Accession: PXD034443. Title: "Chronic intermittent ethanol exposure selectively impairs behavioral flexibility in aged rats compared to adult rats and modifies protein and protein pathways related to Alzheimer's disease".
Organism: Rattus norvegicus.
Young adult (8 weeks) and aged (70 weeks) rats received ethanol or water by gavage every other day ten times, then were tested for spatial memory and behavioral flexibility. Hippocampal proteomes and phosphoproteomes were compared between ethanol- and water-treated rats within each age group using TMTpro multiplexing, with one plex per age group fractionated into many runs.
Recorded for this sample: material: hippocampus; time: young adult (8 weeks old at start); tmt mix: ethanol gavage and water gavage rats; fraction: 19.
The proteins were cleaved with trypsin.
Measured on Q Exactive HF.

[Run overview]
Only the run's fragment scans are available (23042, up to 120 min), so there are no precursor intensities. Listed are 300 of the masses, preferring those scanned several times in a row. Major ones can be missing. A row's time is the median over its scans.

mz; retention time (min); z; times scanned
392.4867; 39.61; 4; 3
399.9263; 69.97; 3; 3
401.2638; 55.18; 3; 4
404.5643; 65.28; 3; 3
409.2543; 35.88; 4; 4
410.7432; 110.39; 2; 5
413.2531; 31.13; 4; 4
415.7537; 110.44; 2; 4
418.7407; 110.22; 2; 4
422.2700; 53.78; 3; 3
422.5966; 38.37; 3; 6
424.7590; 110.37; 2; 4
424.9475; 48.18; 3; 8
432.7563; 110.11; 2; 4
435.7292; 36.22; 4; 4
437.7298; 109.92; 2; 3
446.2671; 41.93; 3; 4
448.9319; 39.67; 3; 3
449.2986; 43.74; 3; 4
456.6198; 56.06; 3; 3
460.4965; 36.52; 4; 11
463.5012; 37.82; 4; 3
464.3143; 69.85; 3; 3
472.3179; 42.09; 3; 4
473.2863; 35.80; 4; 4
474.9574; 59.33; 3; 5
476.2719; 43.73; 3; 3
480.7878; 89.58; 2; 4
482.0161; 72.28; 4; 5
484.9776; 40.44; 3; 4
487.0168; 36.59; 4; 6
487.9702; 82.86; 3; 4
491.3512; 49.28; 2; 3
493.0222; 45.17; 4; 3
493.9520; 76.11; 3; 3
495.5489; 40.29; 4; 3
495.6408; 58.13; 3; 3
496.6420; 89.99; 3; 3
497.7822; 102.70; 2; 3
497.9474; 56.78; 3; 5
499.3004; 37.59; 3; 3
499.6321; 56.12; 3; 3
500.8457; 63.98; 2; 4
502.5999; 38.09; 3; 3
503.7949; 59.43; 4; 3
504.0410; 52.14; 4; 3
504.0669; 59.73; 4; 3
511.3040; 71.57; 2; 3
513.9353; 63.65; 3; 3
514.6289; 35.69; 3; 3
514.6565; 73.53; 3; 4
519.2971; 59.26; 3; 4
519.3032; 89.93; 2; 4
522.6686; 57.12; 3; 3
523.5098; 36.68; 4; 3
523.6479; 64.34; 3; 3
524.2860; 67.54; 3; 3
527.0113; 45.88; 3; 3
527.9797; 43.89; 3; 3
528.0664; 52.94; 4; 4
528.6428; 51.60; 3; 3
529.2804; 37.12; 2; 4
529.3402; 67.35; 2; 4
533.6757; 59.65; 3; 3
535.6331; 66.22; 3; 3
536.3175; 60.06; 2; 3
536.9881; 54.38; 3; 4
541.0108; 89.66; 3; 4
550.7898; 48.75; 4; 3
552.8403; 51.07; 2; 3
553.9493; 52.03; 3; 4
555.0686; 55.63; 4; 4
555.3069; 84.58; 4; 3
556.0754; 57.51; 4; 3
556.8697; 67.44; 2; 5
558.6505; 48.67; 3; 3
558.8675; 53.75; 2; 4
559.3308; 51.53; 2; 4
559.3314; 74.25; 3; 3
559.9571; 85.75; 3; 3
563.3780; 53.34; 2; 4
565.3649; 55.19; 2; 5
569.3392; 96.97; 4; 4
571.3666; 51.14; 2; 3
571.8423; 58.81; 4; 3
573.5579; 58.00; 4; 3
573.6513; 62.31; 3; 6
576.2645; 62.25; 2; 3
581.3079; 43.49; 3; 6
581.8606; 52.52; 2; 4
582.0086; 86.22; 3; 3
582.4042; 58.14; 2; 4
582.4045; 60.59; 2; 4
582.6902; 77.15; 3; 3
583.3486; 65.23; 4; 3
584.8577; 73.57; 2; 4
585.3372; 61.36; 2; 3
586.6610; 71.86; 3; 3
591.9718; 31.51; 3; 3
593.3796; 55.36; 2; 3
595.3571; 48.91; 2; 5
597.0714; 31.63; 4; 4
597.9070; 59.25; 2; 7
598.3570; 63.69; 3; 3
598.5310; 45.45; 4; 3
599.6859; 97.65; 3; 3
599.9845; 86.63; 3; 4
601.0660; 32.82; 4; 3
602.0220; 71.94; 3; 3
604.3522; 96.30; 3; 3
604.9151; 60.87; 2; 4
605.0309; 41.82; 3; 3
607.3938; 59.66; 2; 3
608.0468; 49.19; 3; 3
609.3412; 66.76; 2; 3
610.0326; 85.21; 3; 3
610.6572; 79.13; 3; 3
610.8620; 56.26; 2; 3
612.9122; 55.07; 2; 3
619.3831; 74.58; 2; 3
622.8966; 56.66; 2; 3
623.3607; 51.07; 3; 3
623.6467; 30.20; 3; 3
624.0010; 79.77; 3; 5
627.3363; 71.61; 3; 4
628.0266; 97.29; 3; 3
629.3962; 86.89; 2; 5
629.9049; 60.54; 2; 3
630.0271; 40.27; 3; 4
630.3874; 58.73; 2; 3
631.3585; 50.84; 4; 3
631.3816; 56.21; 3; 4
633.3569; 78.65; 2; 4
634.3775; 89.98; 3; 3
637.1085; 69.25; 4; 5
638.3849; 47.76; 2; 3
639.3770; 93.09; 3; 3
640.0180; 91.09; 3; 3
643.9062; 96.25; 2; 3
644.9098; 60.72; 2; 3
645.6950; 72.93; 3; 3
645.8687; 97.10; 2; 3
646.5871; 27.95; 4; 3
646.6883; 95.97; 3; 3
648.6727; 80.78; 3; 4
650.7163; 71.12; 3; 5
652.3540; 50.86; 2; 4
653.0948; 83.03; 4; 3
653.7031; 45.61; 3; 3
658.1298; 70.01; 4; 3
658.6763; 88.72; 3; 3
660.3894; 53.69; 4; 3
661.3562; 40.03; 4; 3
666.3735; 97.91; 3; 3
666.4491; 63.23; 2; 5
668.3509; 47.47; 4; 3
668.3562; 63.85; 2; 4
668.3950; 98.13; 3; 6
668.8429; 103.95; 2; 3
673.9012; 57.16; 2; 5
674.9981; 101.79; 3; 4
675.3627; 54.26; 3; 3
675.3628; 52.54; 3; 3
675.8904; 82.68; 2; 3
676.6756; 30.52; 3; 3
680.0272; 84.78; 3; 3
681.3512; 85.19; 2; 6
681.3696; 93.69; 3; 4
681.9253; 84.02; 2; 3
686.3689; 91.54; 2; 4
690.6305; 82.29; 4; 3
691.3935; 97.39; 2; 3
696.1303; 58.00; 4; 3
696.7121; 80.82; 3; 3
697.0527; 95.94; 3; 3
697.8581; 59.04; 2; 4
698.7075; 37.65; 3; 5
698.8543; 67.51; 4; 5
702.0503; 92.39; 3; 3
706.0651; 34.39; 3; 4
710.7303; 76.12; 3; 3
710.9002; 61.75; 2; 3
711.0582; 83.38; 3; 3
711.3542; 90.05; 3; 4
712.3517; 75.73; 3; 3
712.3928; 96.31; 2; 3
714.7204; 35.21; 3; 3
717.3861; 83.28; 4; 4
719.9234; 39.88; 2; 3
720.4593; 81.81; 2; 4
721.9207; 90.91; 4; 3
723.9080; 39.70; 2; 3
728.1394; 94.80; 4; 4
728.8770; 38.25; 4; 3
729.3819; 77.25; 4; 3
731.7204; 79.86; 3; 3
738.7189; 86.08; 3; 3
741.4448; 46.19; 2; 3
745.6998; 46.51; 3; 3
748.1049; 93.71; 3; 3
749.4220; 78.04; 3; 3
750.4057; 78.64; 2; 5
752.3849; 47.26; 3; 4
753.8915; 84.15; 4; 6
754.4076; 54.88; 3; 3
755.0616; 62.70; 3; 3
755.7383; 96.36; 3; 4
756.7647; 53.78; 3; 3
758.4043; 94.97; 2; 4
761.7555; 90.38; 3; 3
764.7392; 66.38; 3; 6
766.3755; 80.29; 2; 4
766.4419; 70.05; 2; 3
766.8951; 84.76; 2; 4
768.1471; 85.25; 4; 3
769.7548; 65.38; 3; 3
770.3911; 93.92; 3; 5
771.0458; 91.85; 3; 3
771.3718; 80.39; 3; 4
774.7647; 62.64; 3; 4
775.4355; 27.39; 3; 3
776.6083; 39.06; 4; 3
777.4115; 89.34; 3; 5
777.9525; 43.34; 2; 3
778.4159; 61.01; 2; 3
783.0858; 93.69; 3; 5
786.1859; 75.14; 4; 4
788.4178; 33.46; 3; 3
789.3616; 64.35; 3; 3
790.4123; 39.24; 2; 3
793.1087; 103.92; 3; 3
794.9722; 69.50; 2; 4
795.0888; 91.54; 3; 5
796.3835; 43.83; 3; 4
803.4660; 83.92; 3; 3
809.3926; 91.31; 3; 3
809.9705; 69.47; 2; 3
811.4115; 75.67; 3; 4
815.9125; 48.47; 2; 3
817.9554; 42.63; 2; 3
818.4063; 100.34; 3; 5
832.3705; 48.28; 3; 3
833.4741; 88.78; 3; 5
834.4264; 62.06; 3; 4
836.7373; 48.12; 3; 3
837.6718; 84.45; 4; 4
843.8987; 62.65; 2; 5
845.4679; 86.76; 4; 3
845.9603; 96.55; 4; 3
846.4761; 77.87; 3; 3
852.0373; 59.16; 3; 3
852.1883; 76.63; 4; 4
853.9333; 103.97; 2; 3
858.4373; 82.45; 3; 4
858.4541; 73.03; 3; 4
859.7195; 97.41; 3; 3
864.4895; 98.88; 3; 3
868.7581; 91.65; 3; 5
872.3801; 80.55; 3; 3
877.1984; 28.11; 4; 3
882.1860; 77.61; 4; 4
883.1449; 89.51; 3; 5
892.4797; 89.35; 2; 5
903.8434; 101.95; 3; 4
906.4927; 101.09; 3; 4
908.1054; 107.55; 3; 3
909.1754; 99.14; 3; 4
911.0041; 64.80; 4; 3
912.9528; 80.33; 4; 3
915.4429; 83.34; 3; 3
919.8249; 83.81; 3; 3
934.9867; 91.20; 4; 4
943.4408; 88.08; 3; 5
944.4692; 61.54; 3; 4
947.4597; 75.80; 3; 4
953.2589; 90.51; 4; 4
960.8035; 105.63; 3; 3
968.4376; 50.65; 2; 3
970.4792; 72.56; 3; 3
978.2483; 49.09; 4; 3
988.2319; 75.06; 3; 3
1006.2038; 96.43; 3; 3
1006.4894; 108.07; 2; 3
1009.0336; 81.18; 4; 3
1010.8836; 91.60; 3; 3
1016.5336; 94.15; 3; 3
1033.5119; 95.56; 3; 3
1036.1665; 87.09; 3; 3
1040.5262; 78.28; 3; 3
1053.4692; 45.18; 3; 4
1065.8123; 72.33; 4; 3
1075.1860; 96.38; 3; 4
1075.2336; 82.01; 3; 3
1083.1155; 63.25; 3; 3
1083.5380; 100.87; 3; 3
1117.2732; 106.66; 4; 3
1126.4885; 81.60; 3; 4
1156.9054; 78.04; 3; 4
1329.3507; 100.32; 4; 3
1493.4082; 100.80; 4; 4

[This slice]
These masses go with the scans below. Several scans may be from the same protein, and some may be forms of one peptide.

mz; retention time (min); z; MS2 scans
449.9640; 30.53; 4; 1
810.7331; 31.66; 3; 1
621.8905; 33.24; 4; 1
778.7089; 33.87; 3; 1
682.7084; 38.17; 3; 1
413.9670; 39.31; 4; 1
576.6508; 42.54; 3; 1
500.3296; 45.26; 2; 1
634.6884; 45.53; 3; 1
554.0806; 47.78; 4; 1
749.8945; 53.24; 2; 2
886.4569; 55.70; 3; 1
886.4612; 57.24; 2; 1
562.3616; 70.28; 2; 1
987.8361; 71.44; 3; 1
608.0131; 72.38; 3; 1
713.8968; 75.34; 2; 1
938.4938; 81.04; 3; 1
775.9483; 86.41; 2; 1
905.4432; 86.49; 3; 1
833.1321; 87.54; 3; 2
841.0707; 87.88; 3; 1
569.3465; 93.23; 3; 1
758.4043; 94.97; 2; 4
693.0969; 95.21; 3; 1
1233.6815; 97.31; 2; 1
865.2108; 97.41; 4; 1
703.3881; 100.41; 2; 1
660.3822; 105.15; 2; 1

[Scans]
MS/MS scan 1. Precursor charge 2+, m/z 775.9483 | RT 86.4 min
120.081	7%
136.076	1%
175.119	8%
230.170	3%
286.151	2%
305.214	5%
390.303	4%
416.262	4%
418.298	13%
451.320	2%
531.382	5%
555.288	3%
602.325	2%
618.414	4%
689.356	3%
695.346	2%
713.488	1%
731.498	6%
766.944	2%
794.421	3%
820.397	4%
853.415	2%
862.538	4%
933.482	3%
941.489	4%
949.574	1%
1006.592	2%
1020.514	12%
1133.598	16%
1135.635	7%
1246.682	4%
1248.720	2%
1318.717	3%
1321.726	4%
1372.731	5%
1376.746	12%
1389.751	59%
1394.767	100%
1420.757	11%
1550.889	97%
Match: [TMTpro]-LISLMSGELQR 99%
Ions assigned:
175.119: y1
416.262: y3
602.325: y5
689.356: y6
820.397: y7
933.482: y8
1020.514: y9
1133.598: y10
418.298: b1
531.382: b2
618.414: b3
731.498: b4
862.538: b5
949.574: b6
1006.592: b7
1135.635: b8
1248.720: b9
286.151: y2-17
713.488: b4-18
390.303: a1
766.944: precursor-18^2+
1550.889: precursor
305.214: tag ion

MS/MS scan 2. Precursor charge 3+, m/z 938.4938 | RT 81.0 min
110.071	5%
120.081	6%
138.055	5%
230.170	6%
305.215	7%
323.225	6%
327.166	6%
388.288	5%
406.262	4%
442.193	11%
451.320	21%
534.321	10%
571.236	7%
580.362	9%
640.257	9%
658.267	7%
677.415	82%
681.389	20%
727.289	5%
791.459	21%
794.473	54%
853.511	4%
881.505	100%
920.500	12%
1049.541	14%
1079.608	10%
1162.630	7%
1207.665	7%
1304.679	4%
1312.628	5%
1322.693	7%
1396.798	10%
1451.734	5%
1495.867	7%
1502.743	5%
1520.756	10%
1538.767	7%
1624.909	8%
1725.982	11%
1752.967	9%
Match: [TMTpro]-TQFLSPTQN[Deamidated]ESLLEENPEK[TMTpro] 98%
Ions assigned:
451.320: y1
580.362: y2
677.415: y3
791.459: y4
920.500: y5
1049.541: y6
1162.630: y7
406.262: b1
534.321: b2
681.389: b3
794.473: b4
881.505: b5
1079.608: b7
1207.665: b8
1322.693: b9
1451.734: b10
1538.767: b11
1304.679: b9-18
1520.756: b11-18
853.511: a5
327.166: int. PTQ
442.193: int. PTQN[Deamidated]
571.236: int. PTQN[Deamidated]E
658.267: int. PTQN[Deamidated]ES
120.081: imm F
305.215: tag ion

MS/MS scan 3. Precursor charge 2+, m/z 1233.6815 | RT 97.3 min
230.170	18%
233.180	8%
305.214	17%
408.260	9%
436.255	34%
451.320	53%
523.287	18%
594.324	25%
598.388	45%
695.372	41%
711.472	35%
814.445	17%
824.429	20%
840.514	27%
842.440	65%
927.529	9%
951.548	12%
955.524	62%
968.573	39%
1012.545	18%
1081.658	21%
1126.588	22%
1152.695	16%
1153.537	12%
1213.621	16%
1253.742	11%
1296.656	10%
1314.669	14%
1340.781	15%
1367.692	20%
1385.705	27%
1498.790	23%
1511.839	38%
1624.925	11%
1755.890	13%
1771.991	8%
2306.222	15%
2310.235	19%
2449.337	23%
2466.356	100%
Match: [TMTpro]-MSATFIGNSTAIQELFK[TMTpro] 98%
Ions assigned:
451.320: y1
598.388: y2
711.472: y3
840.514: y4
968.573: y5
1081.658: y6
1152.695: y7
1253.742: y8
1340.781: y9
1511.839: y11
1624.925: y12
1771.991: y13
436.255: b1
523.287: b2
594.324: b3
695.372: b4
842.440: b5
955.524: b6
1012.545: b7
1126.588: b8
1213.621: b9
1314.669: b10
1385.705: b11
1498.790: b12
1755.890: b14
951.548: y5-17
824.429: b5-18
1296.656: b10-18
1367.692: b11-18
408.260: a1
814.445: a5
927.529: a6
2466.356: precursor
305.214: tag ion

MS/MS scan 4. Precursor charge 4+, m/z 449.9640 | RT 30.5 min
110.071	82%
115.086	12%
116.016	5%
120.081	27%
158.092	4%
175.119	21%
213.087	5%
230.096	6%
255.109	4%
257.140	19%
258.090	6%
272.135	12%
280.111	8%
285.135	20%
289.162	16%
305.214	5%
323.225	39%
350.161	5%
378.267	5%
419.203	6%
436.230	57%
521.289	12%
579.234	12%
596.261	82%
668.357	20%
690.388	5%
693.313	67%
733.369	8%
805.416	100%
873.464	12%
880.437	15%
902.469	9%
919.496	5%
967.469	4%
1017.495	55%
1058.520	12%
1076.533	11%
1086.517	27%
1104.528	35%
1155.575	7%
Match: [TMTpro]-HFTDPDSPC[Carbamidomethyl]FNR 99%
Ions assigned:
175.119: y1
289.162: y2
436.230: y3
596.261: y4
693.313: y5
690.388: b3
805.416: b4
902.469: b5
1017.495: b6
1104.528: b7
158.092: y1-17
272.135: y2-17
419.203: y3-17
579.234: y4-17
1086.517: b7-18
1076.533: a7
213.087: int. DP
230.096: int. PC[Carbamidomethyl]-28
258.090: int. PC[Carbamidomethyl]
110.071: imm H
120.081: imm F
305.214: tag ion

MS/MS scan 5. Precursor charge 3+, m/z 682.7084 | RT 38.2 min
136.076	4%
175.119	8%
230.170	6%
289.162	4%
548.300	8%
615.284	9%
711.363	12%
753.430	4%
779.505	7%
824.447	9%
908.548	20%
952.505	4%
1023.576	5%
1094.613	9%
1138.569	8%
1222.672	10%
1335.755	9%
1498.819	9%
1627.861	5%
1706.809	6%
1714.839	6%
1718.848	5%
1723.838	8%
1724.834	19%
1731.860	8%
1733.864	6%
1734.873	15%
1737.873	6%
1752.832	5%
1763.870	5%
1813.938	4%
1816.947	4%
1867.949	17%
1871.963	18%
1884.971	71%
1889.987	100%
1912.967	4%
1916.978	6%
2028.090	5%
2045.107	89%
Match: [TMTpro]-NEYLQADEATK[TMTpro]R 99%
Ions assigned:
175.119: y1
779.505: y4
908.548: y5
1023.576: y6
1094.613: y7
1222.672: y8
1335.755: y9
1498.819: y10
1627.861: y11
548.300: b2
711.363: b3
824.447: b4
952.505: b5
1138.569: b7
136.076: imm Y

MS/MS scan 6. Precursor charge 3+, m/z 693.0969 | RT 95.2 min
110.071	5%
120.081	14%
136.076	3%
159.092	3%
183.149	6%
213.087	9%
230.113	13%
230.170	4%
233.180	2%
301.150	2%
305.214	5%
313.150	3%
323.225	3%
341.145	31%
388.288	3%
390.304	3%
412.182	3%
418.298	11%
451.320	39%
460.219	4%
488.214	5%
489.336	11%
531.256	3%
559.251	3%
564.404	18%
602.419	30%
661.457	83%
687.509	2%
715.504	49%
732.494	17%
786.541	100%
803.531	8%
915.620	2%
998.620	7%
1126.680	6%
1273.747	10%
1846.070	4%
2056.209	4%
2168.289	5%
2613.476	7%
Match: none found

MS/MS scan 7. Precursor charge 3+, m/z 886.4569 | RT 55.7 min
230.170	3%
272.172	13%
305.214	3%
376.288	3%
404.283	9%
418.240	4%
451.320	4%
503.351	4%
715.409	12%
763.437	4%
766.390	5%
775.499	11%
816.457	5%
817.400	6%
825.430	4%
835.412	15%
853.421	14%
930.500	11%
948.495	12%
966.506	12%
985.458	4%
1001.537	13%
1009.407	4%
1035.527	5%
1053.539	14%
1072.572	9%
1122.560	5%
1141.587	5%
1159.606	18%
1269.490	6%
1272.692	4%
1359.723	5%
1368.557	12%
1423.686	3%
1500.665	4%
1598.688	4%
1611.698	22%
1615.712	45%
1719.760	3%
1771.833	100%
Match: [TMTpro]-AESSSSISSSASLSAANTPTVGVSR 99%
Ions assigned:
418.240: y4
715.409: y7
816.457: y8
930.500: y9
1001.537: y10
1072.572: y11
1159.606: y12
1272.692: y13
1359.723: y14
766.390: b5
853.421: b6
966.506: b7
1053.539: b8
1141.587: y12-18
835.412: b6-18
948.495: b7-18
1035.527: b8-18
1122.560: b9-18
825.430: a6
305.214: tag ion

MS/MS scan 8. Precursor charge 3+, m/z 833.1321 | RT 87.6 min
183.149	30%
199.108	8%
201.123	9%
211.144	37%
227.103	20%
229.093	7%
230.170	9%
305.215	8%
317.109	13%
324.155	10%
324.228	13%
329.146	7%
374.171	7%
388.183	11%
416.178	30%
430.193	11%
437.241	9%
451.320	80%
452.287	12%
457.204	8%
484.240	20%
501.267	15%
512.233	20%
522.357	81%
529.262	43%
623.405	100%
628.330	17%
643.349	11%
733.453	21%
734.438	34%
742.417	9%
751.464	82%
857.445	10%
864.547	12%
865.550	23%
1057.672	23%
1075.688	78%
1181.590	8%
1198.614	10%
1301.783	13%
Match: ISDNVLVDINNPEPLIQTAK[TMTpro] 90%
Ions assigned:
451.320: y1
522.357: y2
623.405: y3
751.464: y4
864.547: y5
201.123: b2
430.193: b4
529.262: b5
733.453: y4-18
734.438: y4-17
512.233: b5-17
501.267: a5
183.149: int. PL-28
199.108: int. PE-28
211.144: int. PL
227.103: int. PE
229.093: int. NN
317.109: int. SDN
324.155: int. PEP
324.228: int. PLI
329.146: int. DNV
416.178: int. SDNV
437.241: int. PEPL
452.287: int. PLIQ
457.204: int. DINN
305.215: tag ion

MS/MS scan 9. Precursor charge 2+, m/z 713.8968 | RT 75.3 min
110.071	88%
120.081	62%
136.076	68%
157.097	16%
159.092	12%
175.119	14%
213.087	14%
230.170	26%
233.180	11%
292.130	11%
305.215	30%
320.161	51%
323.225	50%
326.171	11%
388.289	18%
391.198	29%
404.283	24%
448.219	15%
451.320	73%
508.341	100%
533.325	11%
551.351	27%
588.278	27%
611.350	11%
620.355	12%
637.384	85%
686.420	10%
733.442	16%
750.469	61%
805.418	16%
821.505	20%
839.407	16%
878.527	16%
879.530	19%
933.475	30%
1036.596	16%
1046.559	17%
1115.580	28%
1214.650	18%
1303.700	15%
Match: no reliable match

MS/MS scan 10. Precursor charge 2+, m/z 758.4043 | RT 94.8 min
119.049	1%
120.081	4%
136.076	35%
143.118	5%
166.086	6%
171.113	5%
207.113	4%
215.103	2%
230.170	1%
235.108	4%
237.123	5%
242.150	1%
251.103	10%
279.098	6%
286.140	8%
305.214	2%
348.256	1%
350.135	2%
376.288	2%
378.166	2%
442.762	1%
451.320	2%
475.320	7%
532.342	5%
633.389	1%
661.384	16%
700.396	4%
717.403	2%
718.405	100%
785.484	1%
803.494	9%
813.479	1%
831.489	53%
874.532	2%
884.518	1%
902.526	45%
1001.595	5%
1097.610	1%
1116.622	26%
Match: [TMTpro]-VAGEGLAVDYAF 99%
Ions assigned:
166.086: y1
237.123: y2
475.320: b2
532.342: b3
661.384: b4
718.405: b5
831.489: b6
902.526: b7
1001.595: b8
1116.622: b9
700.396: b5-18
813.479: b6-18
884.518: b7-18
376.288: a1
633.389: a4
803.494: a6
874.532: a7
143.118: int. GL-28
171.113: int. GL
207.113: int. YA-28
215.103: int. VD
235.108: int. YA
242.150: int. GLA
251.103: int. DY-28
279.098: int. DY
286.140: int. AVD
350.135: int. DYA
378.166: int. VDY
120.081: imm F
136.076: imm Y
305.214: tag ion

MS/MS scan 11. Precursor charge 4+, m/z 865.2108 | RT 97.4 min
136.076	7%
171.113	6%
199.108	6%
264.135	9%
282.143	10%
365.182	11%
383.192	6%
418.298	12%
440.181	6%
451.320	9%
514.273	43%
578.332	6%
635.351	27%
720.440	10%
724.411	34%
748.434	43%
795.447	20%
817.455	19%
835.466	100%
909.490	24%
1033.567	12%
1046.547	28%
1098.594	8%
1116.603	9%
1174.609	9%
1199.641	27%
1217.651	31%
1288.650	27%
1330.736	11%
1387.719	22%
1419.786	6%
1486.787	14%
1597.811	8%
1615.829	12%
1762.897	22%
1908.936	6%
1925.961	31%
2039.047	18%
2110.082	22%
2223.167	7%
Match: [TMTpro]-IC[Carbamidomethyl]GLSPTTTLAIYFEVVNQHNAPIPQGGR 99%
Ions assigned:
514.273: y5
724.411: y7
795.447: y8
909.490: y9
1046.547: y10
1174.609: y11
1288.650: y12
1387.719: y13
1486.787: y14
1615.829: y15
1762.897: y16
1925.961: y17
2039.047: y18
2110.082: y19
2223.167: y20
418.298: b1
578.332: b2
635.351: b3
748.434: b4
835.466: b5
1033.567: b7
1419.786: b11
1597.811: y15-18
1908.936: y17-17
817.455: b5-18
1116.603: b8-18
1217.651: b9-18
1330.736: b10-18
720.440: a4
171.113: int. GL
199.108: int. PT
440.181: int. YFE
136.076: imm Y

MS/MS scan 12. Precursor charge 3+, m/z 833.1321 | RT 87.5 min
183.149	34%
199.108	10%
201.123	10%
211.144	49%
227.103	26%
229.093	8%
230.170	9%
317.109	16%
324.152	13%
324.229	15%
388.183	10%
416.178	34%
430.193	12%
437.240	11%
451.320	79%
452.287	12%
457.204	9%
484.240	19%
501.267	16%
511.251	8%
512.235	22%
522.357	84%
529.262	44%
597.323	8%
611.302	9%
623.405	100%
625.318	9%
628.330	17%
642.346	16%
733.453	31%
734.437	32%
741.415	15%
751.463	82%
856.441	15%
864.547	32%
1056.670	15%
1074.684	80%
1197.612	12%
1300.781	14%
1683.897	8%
The same precursor as scan 8 and at about the same time. Recurring here: scan 8's b2, b4, b5, y1, y2, y3, y4 and y5.
Match: ISDNVLVDINNPEPLIQTAK[TMTpro] 99%
Ions assigned:
451.320: y1
522.357: y2
623.405: y3
751.463: y4
864.547: y5
1074.684: y7
1300.781: y9
201.123: b2
430.193: b4
529.262: b5
642.346: b6
741.415: b7
856.441: b8
1197.612: b11
733.453: y4-18
734.437: y4-17
1056.670: y7-18
511.251: b5-18
512.235: b5-17
625.318: b6-17
501.267: a5
183.149: int. PL-28
199.108: int. PE-28
211.144: int. PL
227.103: int. PE
229.093: int. NN
317.109: int. SDN
324.229: int. PLI
416.178: int. SDNV
437.240: int. PEPL
452.287: int. PLIQ
457.204: int. DINN

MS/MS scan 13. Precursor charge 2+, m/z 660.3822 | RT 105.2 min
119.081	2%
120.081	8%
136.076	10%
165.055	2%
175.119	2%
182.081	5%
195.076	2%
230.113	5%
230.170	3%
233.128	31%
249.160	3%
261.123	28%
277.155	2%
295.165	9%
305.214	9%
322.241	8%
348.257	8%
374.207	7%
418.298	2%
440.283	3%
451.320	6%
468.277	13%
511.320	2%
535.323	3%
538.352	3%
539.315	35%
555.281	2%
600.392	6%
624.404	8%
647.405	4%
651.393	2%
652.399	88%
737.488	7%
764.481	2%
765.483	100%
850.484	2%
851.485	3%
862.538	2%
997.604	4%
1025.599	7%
Match: [TMTpro]-YALLPYLY 99%
Ions assigned:
182.081: y1
295.165: y2
555.281: y4
468.277: b1
539.315: b2
652.399: b3
765.483: b4
862.538: b5
1025.599: b6
277.155: y2-18
440.283: a1
511.320: a2
624.404: a3
737.488: a4
997.604: a6
233.128: int. PY-28
261.123: int. PY
374.207: int. LPY
136.076: imm Y
305.214: tag ion

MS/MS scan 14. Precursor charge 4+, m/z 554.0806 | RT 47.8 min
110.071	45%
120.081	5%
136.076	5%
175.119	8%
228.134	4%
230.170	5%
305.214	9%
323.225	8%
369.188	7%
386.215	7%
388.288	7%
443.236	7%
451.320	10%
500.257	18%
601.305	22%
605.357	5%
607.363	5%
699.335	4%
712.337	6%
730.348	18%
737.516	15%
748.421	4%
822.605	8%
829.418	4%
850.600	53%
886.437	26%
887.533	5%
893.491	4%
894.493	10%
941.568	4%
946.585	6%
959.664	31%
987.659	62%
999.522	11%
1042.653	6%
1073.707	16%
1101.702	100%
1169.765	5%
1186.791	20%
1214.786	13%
Match: [TMTpro]-K[TMTpro]LHNILGVETGGPGGR 99%
Ions assigned:
175.119: y1
386.215: y4
443.236: y5
500.257: y6
601.305: y7
730.348: y8
829.418: y9
886.437: y10
999.522: y11
737.516: b1
850.600: b2
987.659: b3
1101.702: b4
1214.786: b5
369.188: y4-17
712.337: y8-18
822.605: a2
959.664: a3
1073.707: a4
1186.791: a5
228.134: int. NI
110.071: imm H
305.214: tag ion

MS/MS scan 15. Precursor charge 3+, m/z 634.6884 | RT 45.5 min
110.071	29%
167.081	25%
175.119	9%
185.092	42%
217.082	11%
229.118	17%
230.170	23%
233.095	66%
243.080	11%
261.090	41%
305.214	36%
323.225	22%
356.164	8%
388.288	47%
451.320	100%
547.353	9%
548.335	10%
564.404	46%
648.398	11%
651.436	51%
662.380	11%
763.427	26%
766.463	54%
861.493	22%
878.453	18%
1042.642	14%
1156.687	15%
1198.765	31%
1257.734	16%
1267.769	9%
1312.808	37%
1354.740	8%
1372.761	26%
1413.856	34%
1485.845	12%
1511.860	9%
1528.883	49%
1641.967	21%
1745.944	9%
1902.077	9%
Match: EMLDTNK[TMTpro]DSLK[TMTpro] 99%
Ions assigned:
451.320: y1
564.404: y2
651.436: y3
766.463: y4
1198.765: y5
1312.808: y6
1413.856: y7
1528.883: y8
1641.967: y9
261.090: b2
648.398: y6-17^2+
1511.860: y8-17
243.080: b2-18
356.164: b3-18
233.095: a2
217.082: int. DT
229.118: int. LD
547.353: int. NK[TMTpro]
548.335: int. K[TMTpro]D
662.380: int. NK[TMTpro]D
763.427: int. DTNK[TMTpro]
305.214: tag ion

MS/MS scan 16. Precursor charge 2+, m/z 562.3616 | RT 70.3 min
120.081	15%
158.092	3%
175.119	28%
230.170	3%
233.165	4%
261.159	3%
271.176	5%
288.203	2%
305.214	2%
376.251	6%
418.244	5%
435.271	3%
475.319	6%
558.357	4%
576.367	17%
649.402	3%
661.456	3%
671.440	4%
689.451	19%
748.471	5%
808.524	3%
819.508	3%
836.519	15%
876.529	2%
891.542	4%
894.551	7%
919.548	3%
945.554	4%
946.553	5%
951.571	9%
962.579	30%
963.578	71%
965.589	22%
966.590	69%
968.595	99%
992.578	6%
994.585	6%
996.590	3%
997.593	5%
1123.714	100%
Match: [TMTpro]-AVTIFIR 99%
Ions assigned:
175.119: y1
288.203: y2
435.271: y3
649.402: y5
748.471: y6
376.251: b1
475.319: b2
576.367: b3
689.451: b4
836.519: b5
158.092: y1-17
271.176: y2-17
418.244: y3-17
558.357: b3-18
671.440: b4-18
661.456: a4
808.524: a5
1123.714: precursor
120.081: imm F
305.214: tag ion

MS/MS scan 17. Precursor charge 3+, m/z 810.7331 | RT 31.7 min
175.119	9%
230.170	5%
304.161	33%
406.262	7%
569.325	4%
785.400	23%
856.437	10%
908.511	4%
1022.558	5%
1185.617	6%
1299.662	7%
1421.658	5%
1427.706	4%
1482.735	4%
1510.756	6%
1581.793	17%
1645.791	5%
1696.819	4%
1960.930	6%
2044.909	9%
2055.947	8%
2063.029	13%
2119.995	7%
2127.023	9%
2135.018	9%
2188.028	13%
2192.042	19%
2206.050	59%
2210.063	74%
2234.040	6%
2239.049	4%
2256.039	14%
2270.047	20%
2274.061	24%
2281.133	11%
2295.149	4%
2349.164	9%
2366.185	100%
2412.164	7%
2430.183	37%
Match: [TMTpro]-TYTDAM[Oxidation]QNYNGK[TMTpro]DER 99%
Ions assigned:
175.119: y1
304.161: y2
908.511: y5
1022.558: y6
1185.617: y7
1299.662: y8
1427.706: y9
1645.791: y11
406.262: b1
569.325: b2
785.400: b4
856.437: b5
2127.023: b13
1510.756: y10-64
1581.793: y11-64
1696.819: y12-64
1960.930: y14-64
2063.029: b13-64
2239.049: b14-17
2430.183: precursor

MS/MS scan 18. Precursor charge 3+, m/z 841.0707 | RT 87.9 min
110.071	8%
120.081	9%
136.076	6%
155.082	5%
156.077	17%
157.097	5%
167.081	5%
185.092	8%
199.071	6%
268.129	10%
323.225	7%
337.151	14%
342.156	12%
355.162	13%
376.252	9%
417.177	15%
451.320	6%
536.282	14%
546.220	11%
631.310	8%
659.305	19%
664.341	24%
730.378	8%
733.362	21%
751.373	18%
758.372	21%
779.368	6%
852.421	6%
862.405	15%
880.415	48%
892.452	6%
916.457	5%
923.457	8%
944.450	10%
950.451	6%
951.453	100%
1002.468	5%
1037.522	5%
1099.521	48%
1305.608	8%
Match: [TMTpro]-AC[Carbamidomethyl]QSEAPSTSVPGFDELVWH 99%
Ions assigned:
156.077: y1
342.156: y2
1002.468: y8
1099.521: y9
376.252: b1
536.282: b2
664.341: b3
751.373: b4
880.415: b5
951.453: b6
733.362: b4-18
862.405: b5-18
1305.608: b10-18
852.421: a5
923.457: a6
155.082: int. PG
157.097: int. PS-28
167.081: int. PS-18
185.092: int. PS
417.177: int. PGFD
546.220: int. PGFDE
659.305: int. PGFDEL
110.071: imm H
120.081: imm F

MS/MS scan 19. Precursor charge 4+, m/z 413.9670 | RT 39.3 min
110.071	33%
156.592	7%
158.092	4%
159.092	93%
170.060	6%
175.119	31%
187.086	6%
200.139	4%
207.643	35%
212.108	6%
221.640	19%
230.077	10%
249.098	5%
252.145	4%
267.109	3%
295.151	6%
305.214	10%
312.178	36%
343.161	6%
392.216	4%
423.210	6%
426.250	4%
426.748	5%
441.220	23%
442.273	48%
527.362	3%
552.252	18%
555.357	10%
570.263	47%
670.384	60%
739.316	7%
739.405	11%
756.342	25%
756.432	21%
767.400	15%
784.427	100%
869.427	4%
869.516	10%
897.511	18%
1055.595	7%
Match: [TMTpro]-HLDNLWEEHR 99%
Ions assigned:
175.119: y1
312.178: y2
156.592: y2^2+
441.220: y3
570.263: y4
756.342: y5
869.427: y6
442.273: b1
221.640: b1^2+
555.357: b2
670.384: b3
784.427: b4
897.511: b5
158.092: y1-17
295.151: y2-17
423.210: y3-18
212.108: y3-18^2+
552.252: y4-18
739.316: y5-17
767.400: b4-17
527.362: a2
756.432: a4
869.516: a5
230.077: int. DN
249.098: int. EH-18
267.109: int. EH
343.161: int. LDN
110.071: imm H
159.092: imm W
305.214: tag ion

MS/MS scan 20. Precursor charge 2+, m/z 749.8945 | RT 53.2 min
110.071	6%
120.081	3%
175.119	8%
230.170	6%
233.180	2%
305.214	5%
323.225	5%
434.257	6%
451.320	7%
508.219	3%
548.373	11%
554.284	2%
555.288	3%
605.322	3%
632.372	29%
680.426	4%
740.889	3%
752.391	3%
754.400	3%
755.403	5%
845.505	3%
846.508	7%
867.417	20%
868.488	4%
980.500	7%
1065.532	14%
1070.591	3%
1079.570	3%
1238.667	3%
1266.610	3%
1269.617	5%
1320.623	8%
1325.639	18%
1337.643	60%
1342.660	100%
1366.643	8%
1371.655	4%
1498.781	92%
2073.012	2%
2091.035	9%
Match: [TMTpro]-EGNFDIVSGTR 99%
Ions assigned:
175.119: y1
632.372: y6
1065.532: y10
434.257: b1
605.322: b3
752.391: b4
867.417: b5
980.500: b6
1079.570: b7
740.889: precursor-18^2+
1498.781: precursor
120.081: imm F
305.214: tag ion

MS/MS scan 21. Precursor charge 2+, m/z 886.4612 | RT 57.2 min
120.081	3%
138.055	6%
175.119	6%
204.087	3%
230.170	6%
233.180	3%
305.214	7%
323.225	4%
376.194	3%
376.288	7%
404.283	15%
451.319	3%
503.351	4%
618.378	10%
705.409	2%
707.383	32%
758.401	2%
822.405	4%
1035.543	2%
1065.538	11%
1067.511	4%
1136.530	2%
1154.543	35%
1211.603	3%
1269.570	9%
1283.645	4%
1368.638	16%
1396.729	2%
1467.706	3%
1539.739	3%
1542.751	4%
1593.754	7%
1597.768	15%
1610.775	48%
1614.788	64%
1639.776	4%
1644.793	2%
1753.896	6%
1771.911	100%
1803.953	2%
Match: [TMTpro]-VVDSGTSDFAISNR 99%
Ions assigned:
175.119: y1
376.194: y3
707.383: y6
822.405: y7
1067.511: y10
1154.543: y11
1269.570: y12
1368.638: y13
404.283: b1
503.351: b2
618.378: b3
705.409: b4
1065.538: b8
1283.645: b10
1396.729: b11
1136.530: y11-18
376.288: a1
1771.911: precursor
120.081: imm F
305.214: tag ion

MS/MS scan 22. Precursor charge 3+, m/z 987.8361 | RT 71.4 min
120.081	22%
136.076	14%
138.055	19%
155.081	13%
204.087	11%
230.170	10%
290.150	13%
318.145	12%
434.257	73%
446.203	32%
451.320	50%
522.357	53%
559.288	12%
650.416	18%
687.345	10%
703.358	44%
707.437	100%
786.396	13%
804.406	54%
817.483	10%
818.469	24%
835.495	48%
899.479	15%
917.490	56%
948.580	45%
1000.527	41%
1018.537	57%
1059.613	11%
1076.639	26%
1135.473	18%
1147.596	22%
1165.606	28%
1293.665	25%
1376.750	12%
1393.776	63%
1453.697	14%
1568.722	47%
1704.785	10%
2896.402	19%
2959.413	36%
Match: [TMTpro]-EPGDTITFQC[Carbamidomethyl]DPGYQLQGQAK[TMTpro] 99%
Ions assigned:
451.320: y1
522.357: y2
650.416: y3
707.437: y4
835.495: y5
948.580: y6
1076.639: y7
1393.776: y10
434.257: b1
703.358: b4
804.406: b5
917.490: b6
1018.537: b7
1165.606: b8
1293.665: b9
1453.697: b10
1568.722: b11
818.469: y5-17
1059.613: y7-17
1376.750: y10-17
786.396: b5-18
899.479: b6-18
1000.527: b7-18
1147.596: b8-18
1704.785: b13-18
155.081: int. PG
318.145: int. PGY
446.203: int. PGYQ
559.288: int. PGYQL
687.345: int. PGYQLQ
120.081: imm F
136.076: imm Y

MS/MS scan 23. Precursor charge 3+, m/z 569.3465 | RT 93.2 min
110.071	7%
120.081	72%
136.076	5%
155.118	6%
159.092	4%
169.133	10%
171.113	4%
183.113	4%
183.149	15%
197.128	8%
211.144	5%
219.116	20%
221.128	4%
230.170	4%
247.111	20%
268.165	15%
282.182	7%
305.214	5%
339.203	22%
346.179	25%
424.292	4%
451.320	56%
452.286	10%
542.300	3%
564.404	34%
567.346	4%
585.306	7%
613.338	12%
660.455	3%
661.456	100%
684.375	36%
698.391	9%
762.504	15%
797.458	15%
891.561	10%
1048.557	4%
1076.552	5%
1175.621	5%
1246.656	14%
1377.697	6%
Match: M[Oxidation]VVPVAALFTPLK[TMTpro] 99%
Ions assigned:
451.320: y1
564.404: y2
661.456: y3
762.504: y4
247.111: b2
346.179: b3
542.300: b5
613.338: b6
684.375: b7
797.458: b8
891.561: y5-18
183.113: b2-64
282.182: b3-64
219.116: a2
169.133: int. VP-28
171.113: int. VA
183.149: int. PL-28
197.128: int. VP
211.144: int. PL
268.165: int. PVA
339.203: int. PVAA
452.286: int. PVAAL
120.081: imm F
305.214: tag ion

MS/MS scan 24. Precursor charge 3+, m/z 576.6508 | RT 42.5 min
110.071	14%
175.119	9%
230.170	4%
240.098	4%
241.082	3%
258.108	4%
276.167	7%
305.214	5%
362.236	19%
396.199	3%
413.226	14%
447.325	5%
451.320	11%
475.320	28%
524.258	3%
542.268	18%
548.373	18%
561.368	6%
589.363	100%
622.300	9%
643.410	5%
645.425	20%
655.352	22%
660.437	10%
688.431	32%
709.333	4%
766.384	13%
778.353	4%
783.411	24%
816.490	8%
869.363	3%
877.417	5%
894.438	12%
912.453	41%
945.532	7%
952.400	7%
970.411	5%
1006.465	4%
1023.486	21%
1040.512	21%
Match: [TMTpro]-GLNVQEQLEHTR 99%
Ions assigned:
175.119: y1
276.167: y2
413.226: y3
542.268: y4
655.352: y5
783.411: y6
912.453: y7
1040.512: y8
362.236: b1
475.320: b2
589.363: b3
688.431: b4
816.490: b5
945.532: b6
396.199: y3-17
524.258: y4-18
766.384: y6-17
894.438: y7-18
1023.486: y8-17
447.325: a2
561.368: a3
660.437: a4
240.098: int. QE-18
258.108: int. QE
110.071: imm H
305.214: tag ion

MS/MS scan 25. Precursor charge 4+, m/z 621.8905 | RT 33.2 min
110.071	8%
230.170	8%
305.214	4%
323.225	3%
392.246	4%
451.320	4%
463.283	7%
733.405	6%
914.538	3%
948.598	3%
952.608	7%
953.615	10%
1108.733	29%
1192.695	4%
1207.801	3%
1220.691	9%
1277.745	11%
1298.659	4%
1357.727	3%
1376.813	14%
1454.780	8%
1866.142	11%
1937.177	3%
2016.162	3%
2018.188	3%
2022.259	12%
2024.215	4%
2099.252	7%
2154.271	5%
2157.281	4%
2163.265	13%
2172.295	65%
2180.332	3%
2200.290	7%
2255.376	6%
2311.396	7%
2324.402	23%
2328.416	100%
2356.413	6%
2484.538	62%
Match: [TMTpro]-SAPGGGNK[TMTpro]VPQK[TMTpro]K[TMTpro] 90%
Ions assigned:
451.320: y1
1108.733: y4
1207.801: y5
2022.259: y11
392.246: b1
463.283: b2
1277.745: b8
1376.813: b9
2484.538: precursor
305.214: tag ion

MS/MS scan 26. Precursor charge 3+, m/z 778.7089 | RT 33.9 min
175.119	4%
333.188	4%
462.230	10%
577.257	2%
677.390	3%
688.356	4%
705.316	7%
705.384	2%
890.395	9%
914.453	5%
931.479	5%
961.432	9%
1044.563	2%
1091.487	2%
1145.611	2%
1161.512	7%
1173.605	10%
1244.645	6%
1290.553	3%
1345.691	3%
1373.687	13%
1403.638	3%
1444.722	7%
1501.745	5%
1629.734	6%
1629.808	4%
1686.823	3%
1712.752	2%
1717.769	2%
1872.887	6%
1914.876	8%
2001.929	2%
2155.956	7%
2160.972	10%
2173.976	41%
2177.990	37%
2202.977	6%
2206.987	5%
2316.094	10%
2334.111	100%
Match: [TMTpro]-DREPELEAEAGQGADEASR 99%
Ions assigned:
175.119: y1
333.188: y3
462.230: y4
577.257: y5
705.316: y7
890.395: y9
961.432: y10
1161.512: y12
1290.553: y13
1403.638: y14
1629.734: y16
1914.876: y18
705.384: b3
931.479: b5
1044.563: b6
1173.605: b7
1244.645: b8
1373.687: b9
1444.722: b10
1501.745: b11
1629.808: b12
1686.823: b13
1872.887: b15
2001.929: b16
688.356: b3-17
914.453: b5-17
677.390: a3
1145.611: a7
1345.691: a9
2334.111: precursor

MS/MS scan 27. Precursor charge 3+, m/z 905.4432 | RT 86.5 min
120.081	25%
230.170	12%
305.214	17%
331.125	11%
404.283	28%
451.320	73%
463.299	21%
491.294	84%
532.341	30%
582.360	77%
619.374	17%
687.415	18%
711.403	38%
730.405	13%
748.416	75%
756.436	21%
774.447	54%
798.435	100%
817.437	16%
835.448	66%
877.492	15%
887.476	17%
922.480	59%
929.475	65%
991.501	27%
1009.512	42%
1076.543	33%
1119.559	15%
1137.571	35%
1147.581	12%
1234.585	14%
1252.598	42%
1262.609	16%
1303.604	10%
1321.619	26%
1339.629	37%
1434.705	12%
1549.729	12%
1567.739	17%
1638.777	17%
Match: [TMTpro]-VQSESSSQDSLDAFMSEMK[TMTpro] 99%
Ions assigned:
451.320: y1
582.360: y2
711.403: y3
798.435: y4
929.475: y5
1076.543: y6
1147.581: y7
1262.609: y8
404.283: b1
532.341: b2
619.374: b3
748.416: b4
835.448: b5
922.480: b6
1009.512: b7
1137.571: b8
1252.598: b9
1339.629: b10
1567.739: b12
1638.777: b13
730.405: b4-18
817.437: b5-18
991.501: b7-18
1119.559: b8-18
1234.585: b9-18
1321.619: b10-18
1434.705: b11-18
1549.729: b12-18
331.125: int. SQD
120.081: imm F
305.214: tag ion

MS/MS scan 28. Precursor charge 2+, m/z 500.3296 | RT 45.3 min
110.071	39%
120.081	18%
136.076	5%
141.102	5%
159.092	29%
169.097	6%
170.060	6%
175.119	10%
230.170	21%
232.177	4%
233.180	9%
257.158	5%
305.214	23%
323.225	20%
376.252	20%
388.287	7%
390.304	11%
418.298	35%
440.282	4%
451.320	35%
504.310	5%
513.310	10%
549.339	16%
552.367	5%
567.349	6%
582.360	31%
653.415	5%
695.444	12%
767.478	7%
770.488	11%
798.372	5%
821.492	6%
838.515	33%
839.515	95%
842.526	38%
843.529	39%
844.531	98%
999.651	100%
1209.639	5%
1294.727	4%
Match: unidentified

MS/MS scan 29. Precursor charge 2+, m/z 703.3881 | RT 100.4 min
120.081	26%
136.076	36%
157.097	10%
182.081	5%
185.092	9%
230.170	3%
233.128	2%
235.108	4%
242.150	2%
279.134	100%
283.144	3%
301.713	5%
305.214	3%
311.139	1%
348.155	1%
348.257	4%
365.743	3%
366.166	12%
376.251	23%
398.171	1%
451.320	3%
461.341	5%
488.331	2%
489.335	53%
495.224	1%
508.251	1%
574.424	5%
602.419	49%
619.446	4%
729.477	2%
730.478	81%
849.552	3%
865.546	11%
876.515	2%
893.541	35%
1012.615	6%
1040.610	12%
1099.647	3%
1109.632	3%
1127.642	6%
Match: [TMTpro]-ALIQYFSPY 99%
Ions assigned:
182.081: y1
279.134: y2
366.166: y3
376.251: b1
489.335: b2
602.419: b3
730.478: b4
893.541: b5
1040.610: b6
1127.642: b7
348.155: y3-18
495.224: y4-18
876.515: b5-17
1109.632: b7-18
348.257: a1
461.341: a2
574.424: a3
865.546: a5
1012.615: a6
1099.647: a7
157.097: int. SP-28
185.092: int. SP
235.108: int. FS
242.150: int. IQ
283.144: int. YF-28
311.139: int. YF
398.171: int. YFS
120.081: imm F
136.076: imm Y
305.214: tag ion

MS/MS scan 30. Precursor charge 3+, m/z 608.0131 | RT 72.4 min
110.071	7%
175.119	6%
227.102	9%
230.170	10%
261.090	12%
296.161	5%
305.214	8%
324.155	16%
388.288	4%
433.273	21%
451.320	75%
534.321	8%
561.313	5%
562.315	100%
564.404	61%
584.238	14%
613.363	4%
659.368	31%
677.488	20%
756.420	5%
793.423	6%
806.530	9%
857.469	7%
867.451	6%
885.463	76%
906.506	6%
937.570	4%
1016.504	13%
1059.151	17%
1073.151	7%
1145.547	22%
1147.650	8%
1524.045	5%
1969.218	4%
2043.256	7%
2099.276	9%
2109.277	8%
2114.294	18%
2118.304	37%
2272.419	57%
Match: [TMTpro]-QEPPEMELLK[TMTpro] 99%
Ions assigned:
451.320: y1
564.404: y2
677.488: y3
806.530: y4
937.570: y5
433.273: b1
562.315: b2
659.368: b3
756.420: b4
885.463: b5
1016.504: b6
1145.547: b7
867.451: b5-18
534.321: a2
857.469: a5
227.102: int. EP
261.090: int. EM
324.155: int. EPP
584.238: int. PPEME
305.214: tag ion

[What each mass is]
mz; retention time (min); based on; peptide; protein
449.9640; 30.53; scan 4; [TMTpro]-HFTDPDSPC[Carbamidomethyl]FNR; Rnf14
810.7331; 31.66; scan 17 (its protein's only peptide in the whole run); [TMTpro]-TYTDAM[Oxidation]QNYNGK[TMTpro]DER; Tspan7 (rests on one peptide)
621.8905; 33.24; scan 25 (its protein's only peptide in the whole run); [TMTpro]-SAPGGGNK[TMTpro]VPQK[TMTpro]K[TMTpro]; Npm1 (rests on one peptide)
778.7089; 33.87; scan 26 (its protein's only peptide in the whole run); [TMTpro]-DREPELEAEAGQGADEASR; Fhod3 (rests on one peptide)
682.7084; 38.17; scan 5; [TMTpro]-NEYLQADEATK[TMTpro]R; Rnf14
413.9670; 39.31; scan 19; [TMTpro]-HLDNLWEEHR; Rnf14
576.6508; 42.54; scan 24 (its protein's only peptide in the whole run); [TMTpro]-GLNVQEQLEHTR; Chd2 (rests on one peptide)
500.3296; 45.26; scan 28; unlabelled; -
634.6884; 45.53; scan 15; EMLDTNK[TMTpro]DSLK[TMTpro]; Ap3b2
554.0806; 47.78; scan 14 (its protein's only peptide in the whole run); [TMTpro]-K[TMTpro]LHNILGVETGGPGGR; Dyrk1a (rests on one peptide)
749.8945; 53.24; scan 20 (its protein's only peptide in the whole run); [TMTpro]-EGNFDIVSGTR; Dolichol-phosphate mannosyltransferase subunit 1 (A6JXN6) (rests on one peptide)
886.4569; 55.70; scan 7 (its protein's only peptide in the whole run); [TMTpro]-AESSSSISSSASLSAANTPTVGVSR; Fcho2 (rests on one peptide)
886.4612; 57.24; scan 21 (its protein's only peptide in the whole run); [TMTpro]-VVDSGTSDFAISNR; Man2a2 (rests on one peptide)
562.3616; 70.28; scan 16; [TMTpro]-AVTIFIR; Cct5
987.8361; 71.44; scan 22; [TMTpro]-EPGDTITFQC[Carbamidomethyl]DPGYQLQGQAK[TMTpro]; Csmd1
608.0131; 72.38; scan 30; [TMTpro]-QEPPEMELLK[TMTpro]; Trappc8
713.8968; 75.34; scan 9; unlabelled; -
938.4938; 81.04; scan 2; [TMTpro]-TQFLSPTQN[Deamidated]ESLLEENPEK[TMTpro]; Ap3b2
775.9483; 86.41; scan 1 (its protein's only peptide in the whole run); [TMTpro]-LISLMSGELQR; C2cd5 (rests on one peptide)
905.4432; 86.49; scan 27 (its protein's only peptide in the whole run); [TMTpro]-VQSESSSQDSLDAFMSEMK[TMTpro]; Slc4a1ap (rests on one peptide)
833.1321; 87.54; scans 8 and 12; ISDNVLVDINNPEPLIQTAK[TMTpro]; Cct5
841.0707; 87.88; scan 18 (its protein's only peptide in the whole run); [TMTpro]-AC[Carbamidomethyl]QSEAPSTSVPGFDELVWH; Ndufaf7 (rests on one peptide)
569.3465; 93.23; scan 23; M[Oxidation]VVPVAALFTPLK[TMTpro]; Sec23a
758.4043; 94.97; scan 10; [TMTpro]-VAGEGLAVDYAF; Ap3b2
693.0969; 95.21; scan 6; unlabelled; -
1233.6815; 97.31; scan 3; [TMTpro]-MSATFIGNSTAIQELFK[TMTpro]; Tubb4b (or a close relative)
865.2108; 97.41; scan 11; [TMTpro]-IC[Carbamidomethyl]GLSPTTTLAIYFEVVNQHNAPIPQGGR; Sec23a
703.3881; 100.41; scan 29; [TMTpro]-ALIQYFSPY; Gps1
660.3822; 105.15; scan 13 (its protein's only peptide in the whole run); [TMTpro]-YALLPYLY; Gaa (rests on one peptide)

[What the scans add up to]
- Scans 2, 10 and 15: 3 peptides of AP-3 complex subunit beta (Ap3b2, A0ABK0LE23). These scans cover residues 87-97, 292-310 and 909-920 of its 1125 residues.
- Scans 4, 5 and 19: 3 peptides of E3 ubiquitin-protein ligase RNF14 (Rnf14, A6J3G1). These scans cover residues 109-118, 367-378 and 450-461 of its 479 residues.
- Scans 8, 12 and 16: 2 peptides of T-complex protein 1 subunit epsilon (Cct5, Q68FQ0). These scans cover residues 151-170 and 382-388 of its 541 residues.
- Scans 11 and 23: 2 peptides of Protein transport protein SEC23 (Sec23a, F7F6X6). These scans cover residues 34-46 and 448-476 of its 765 residues.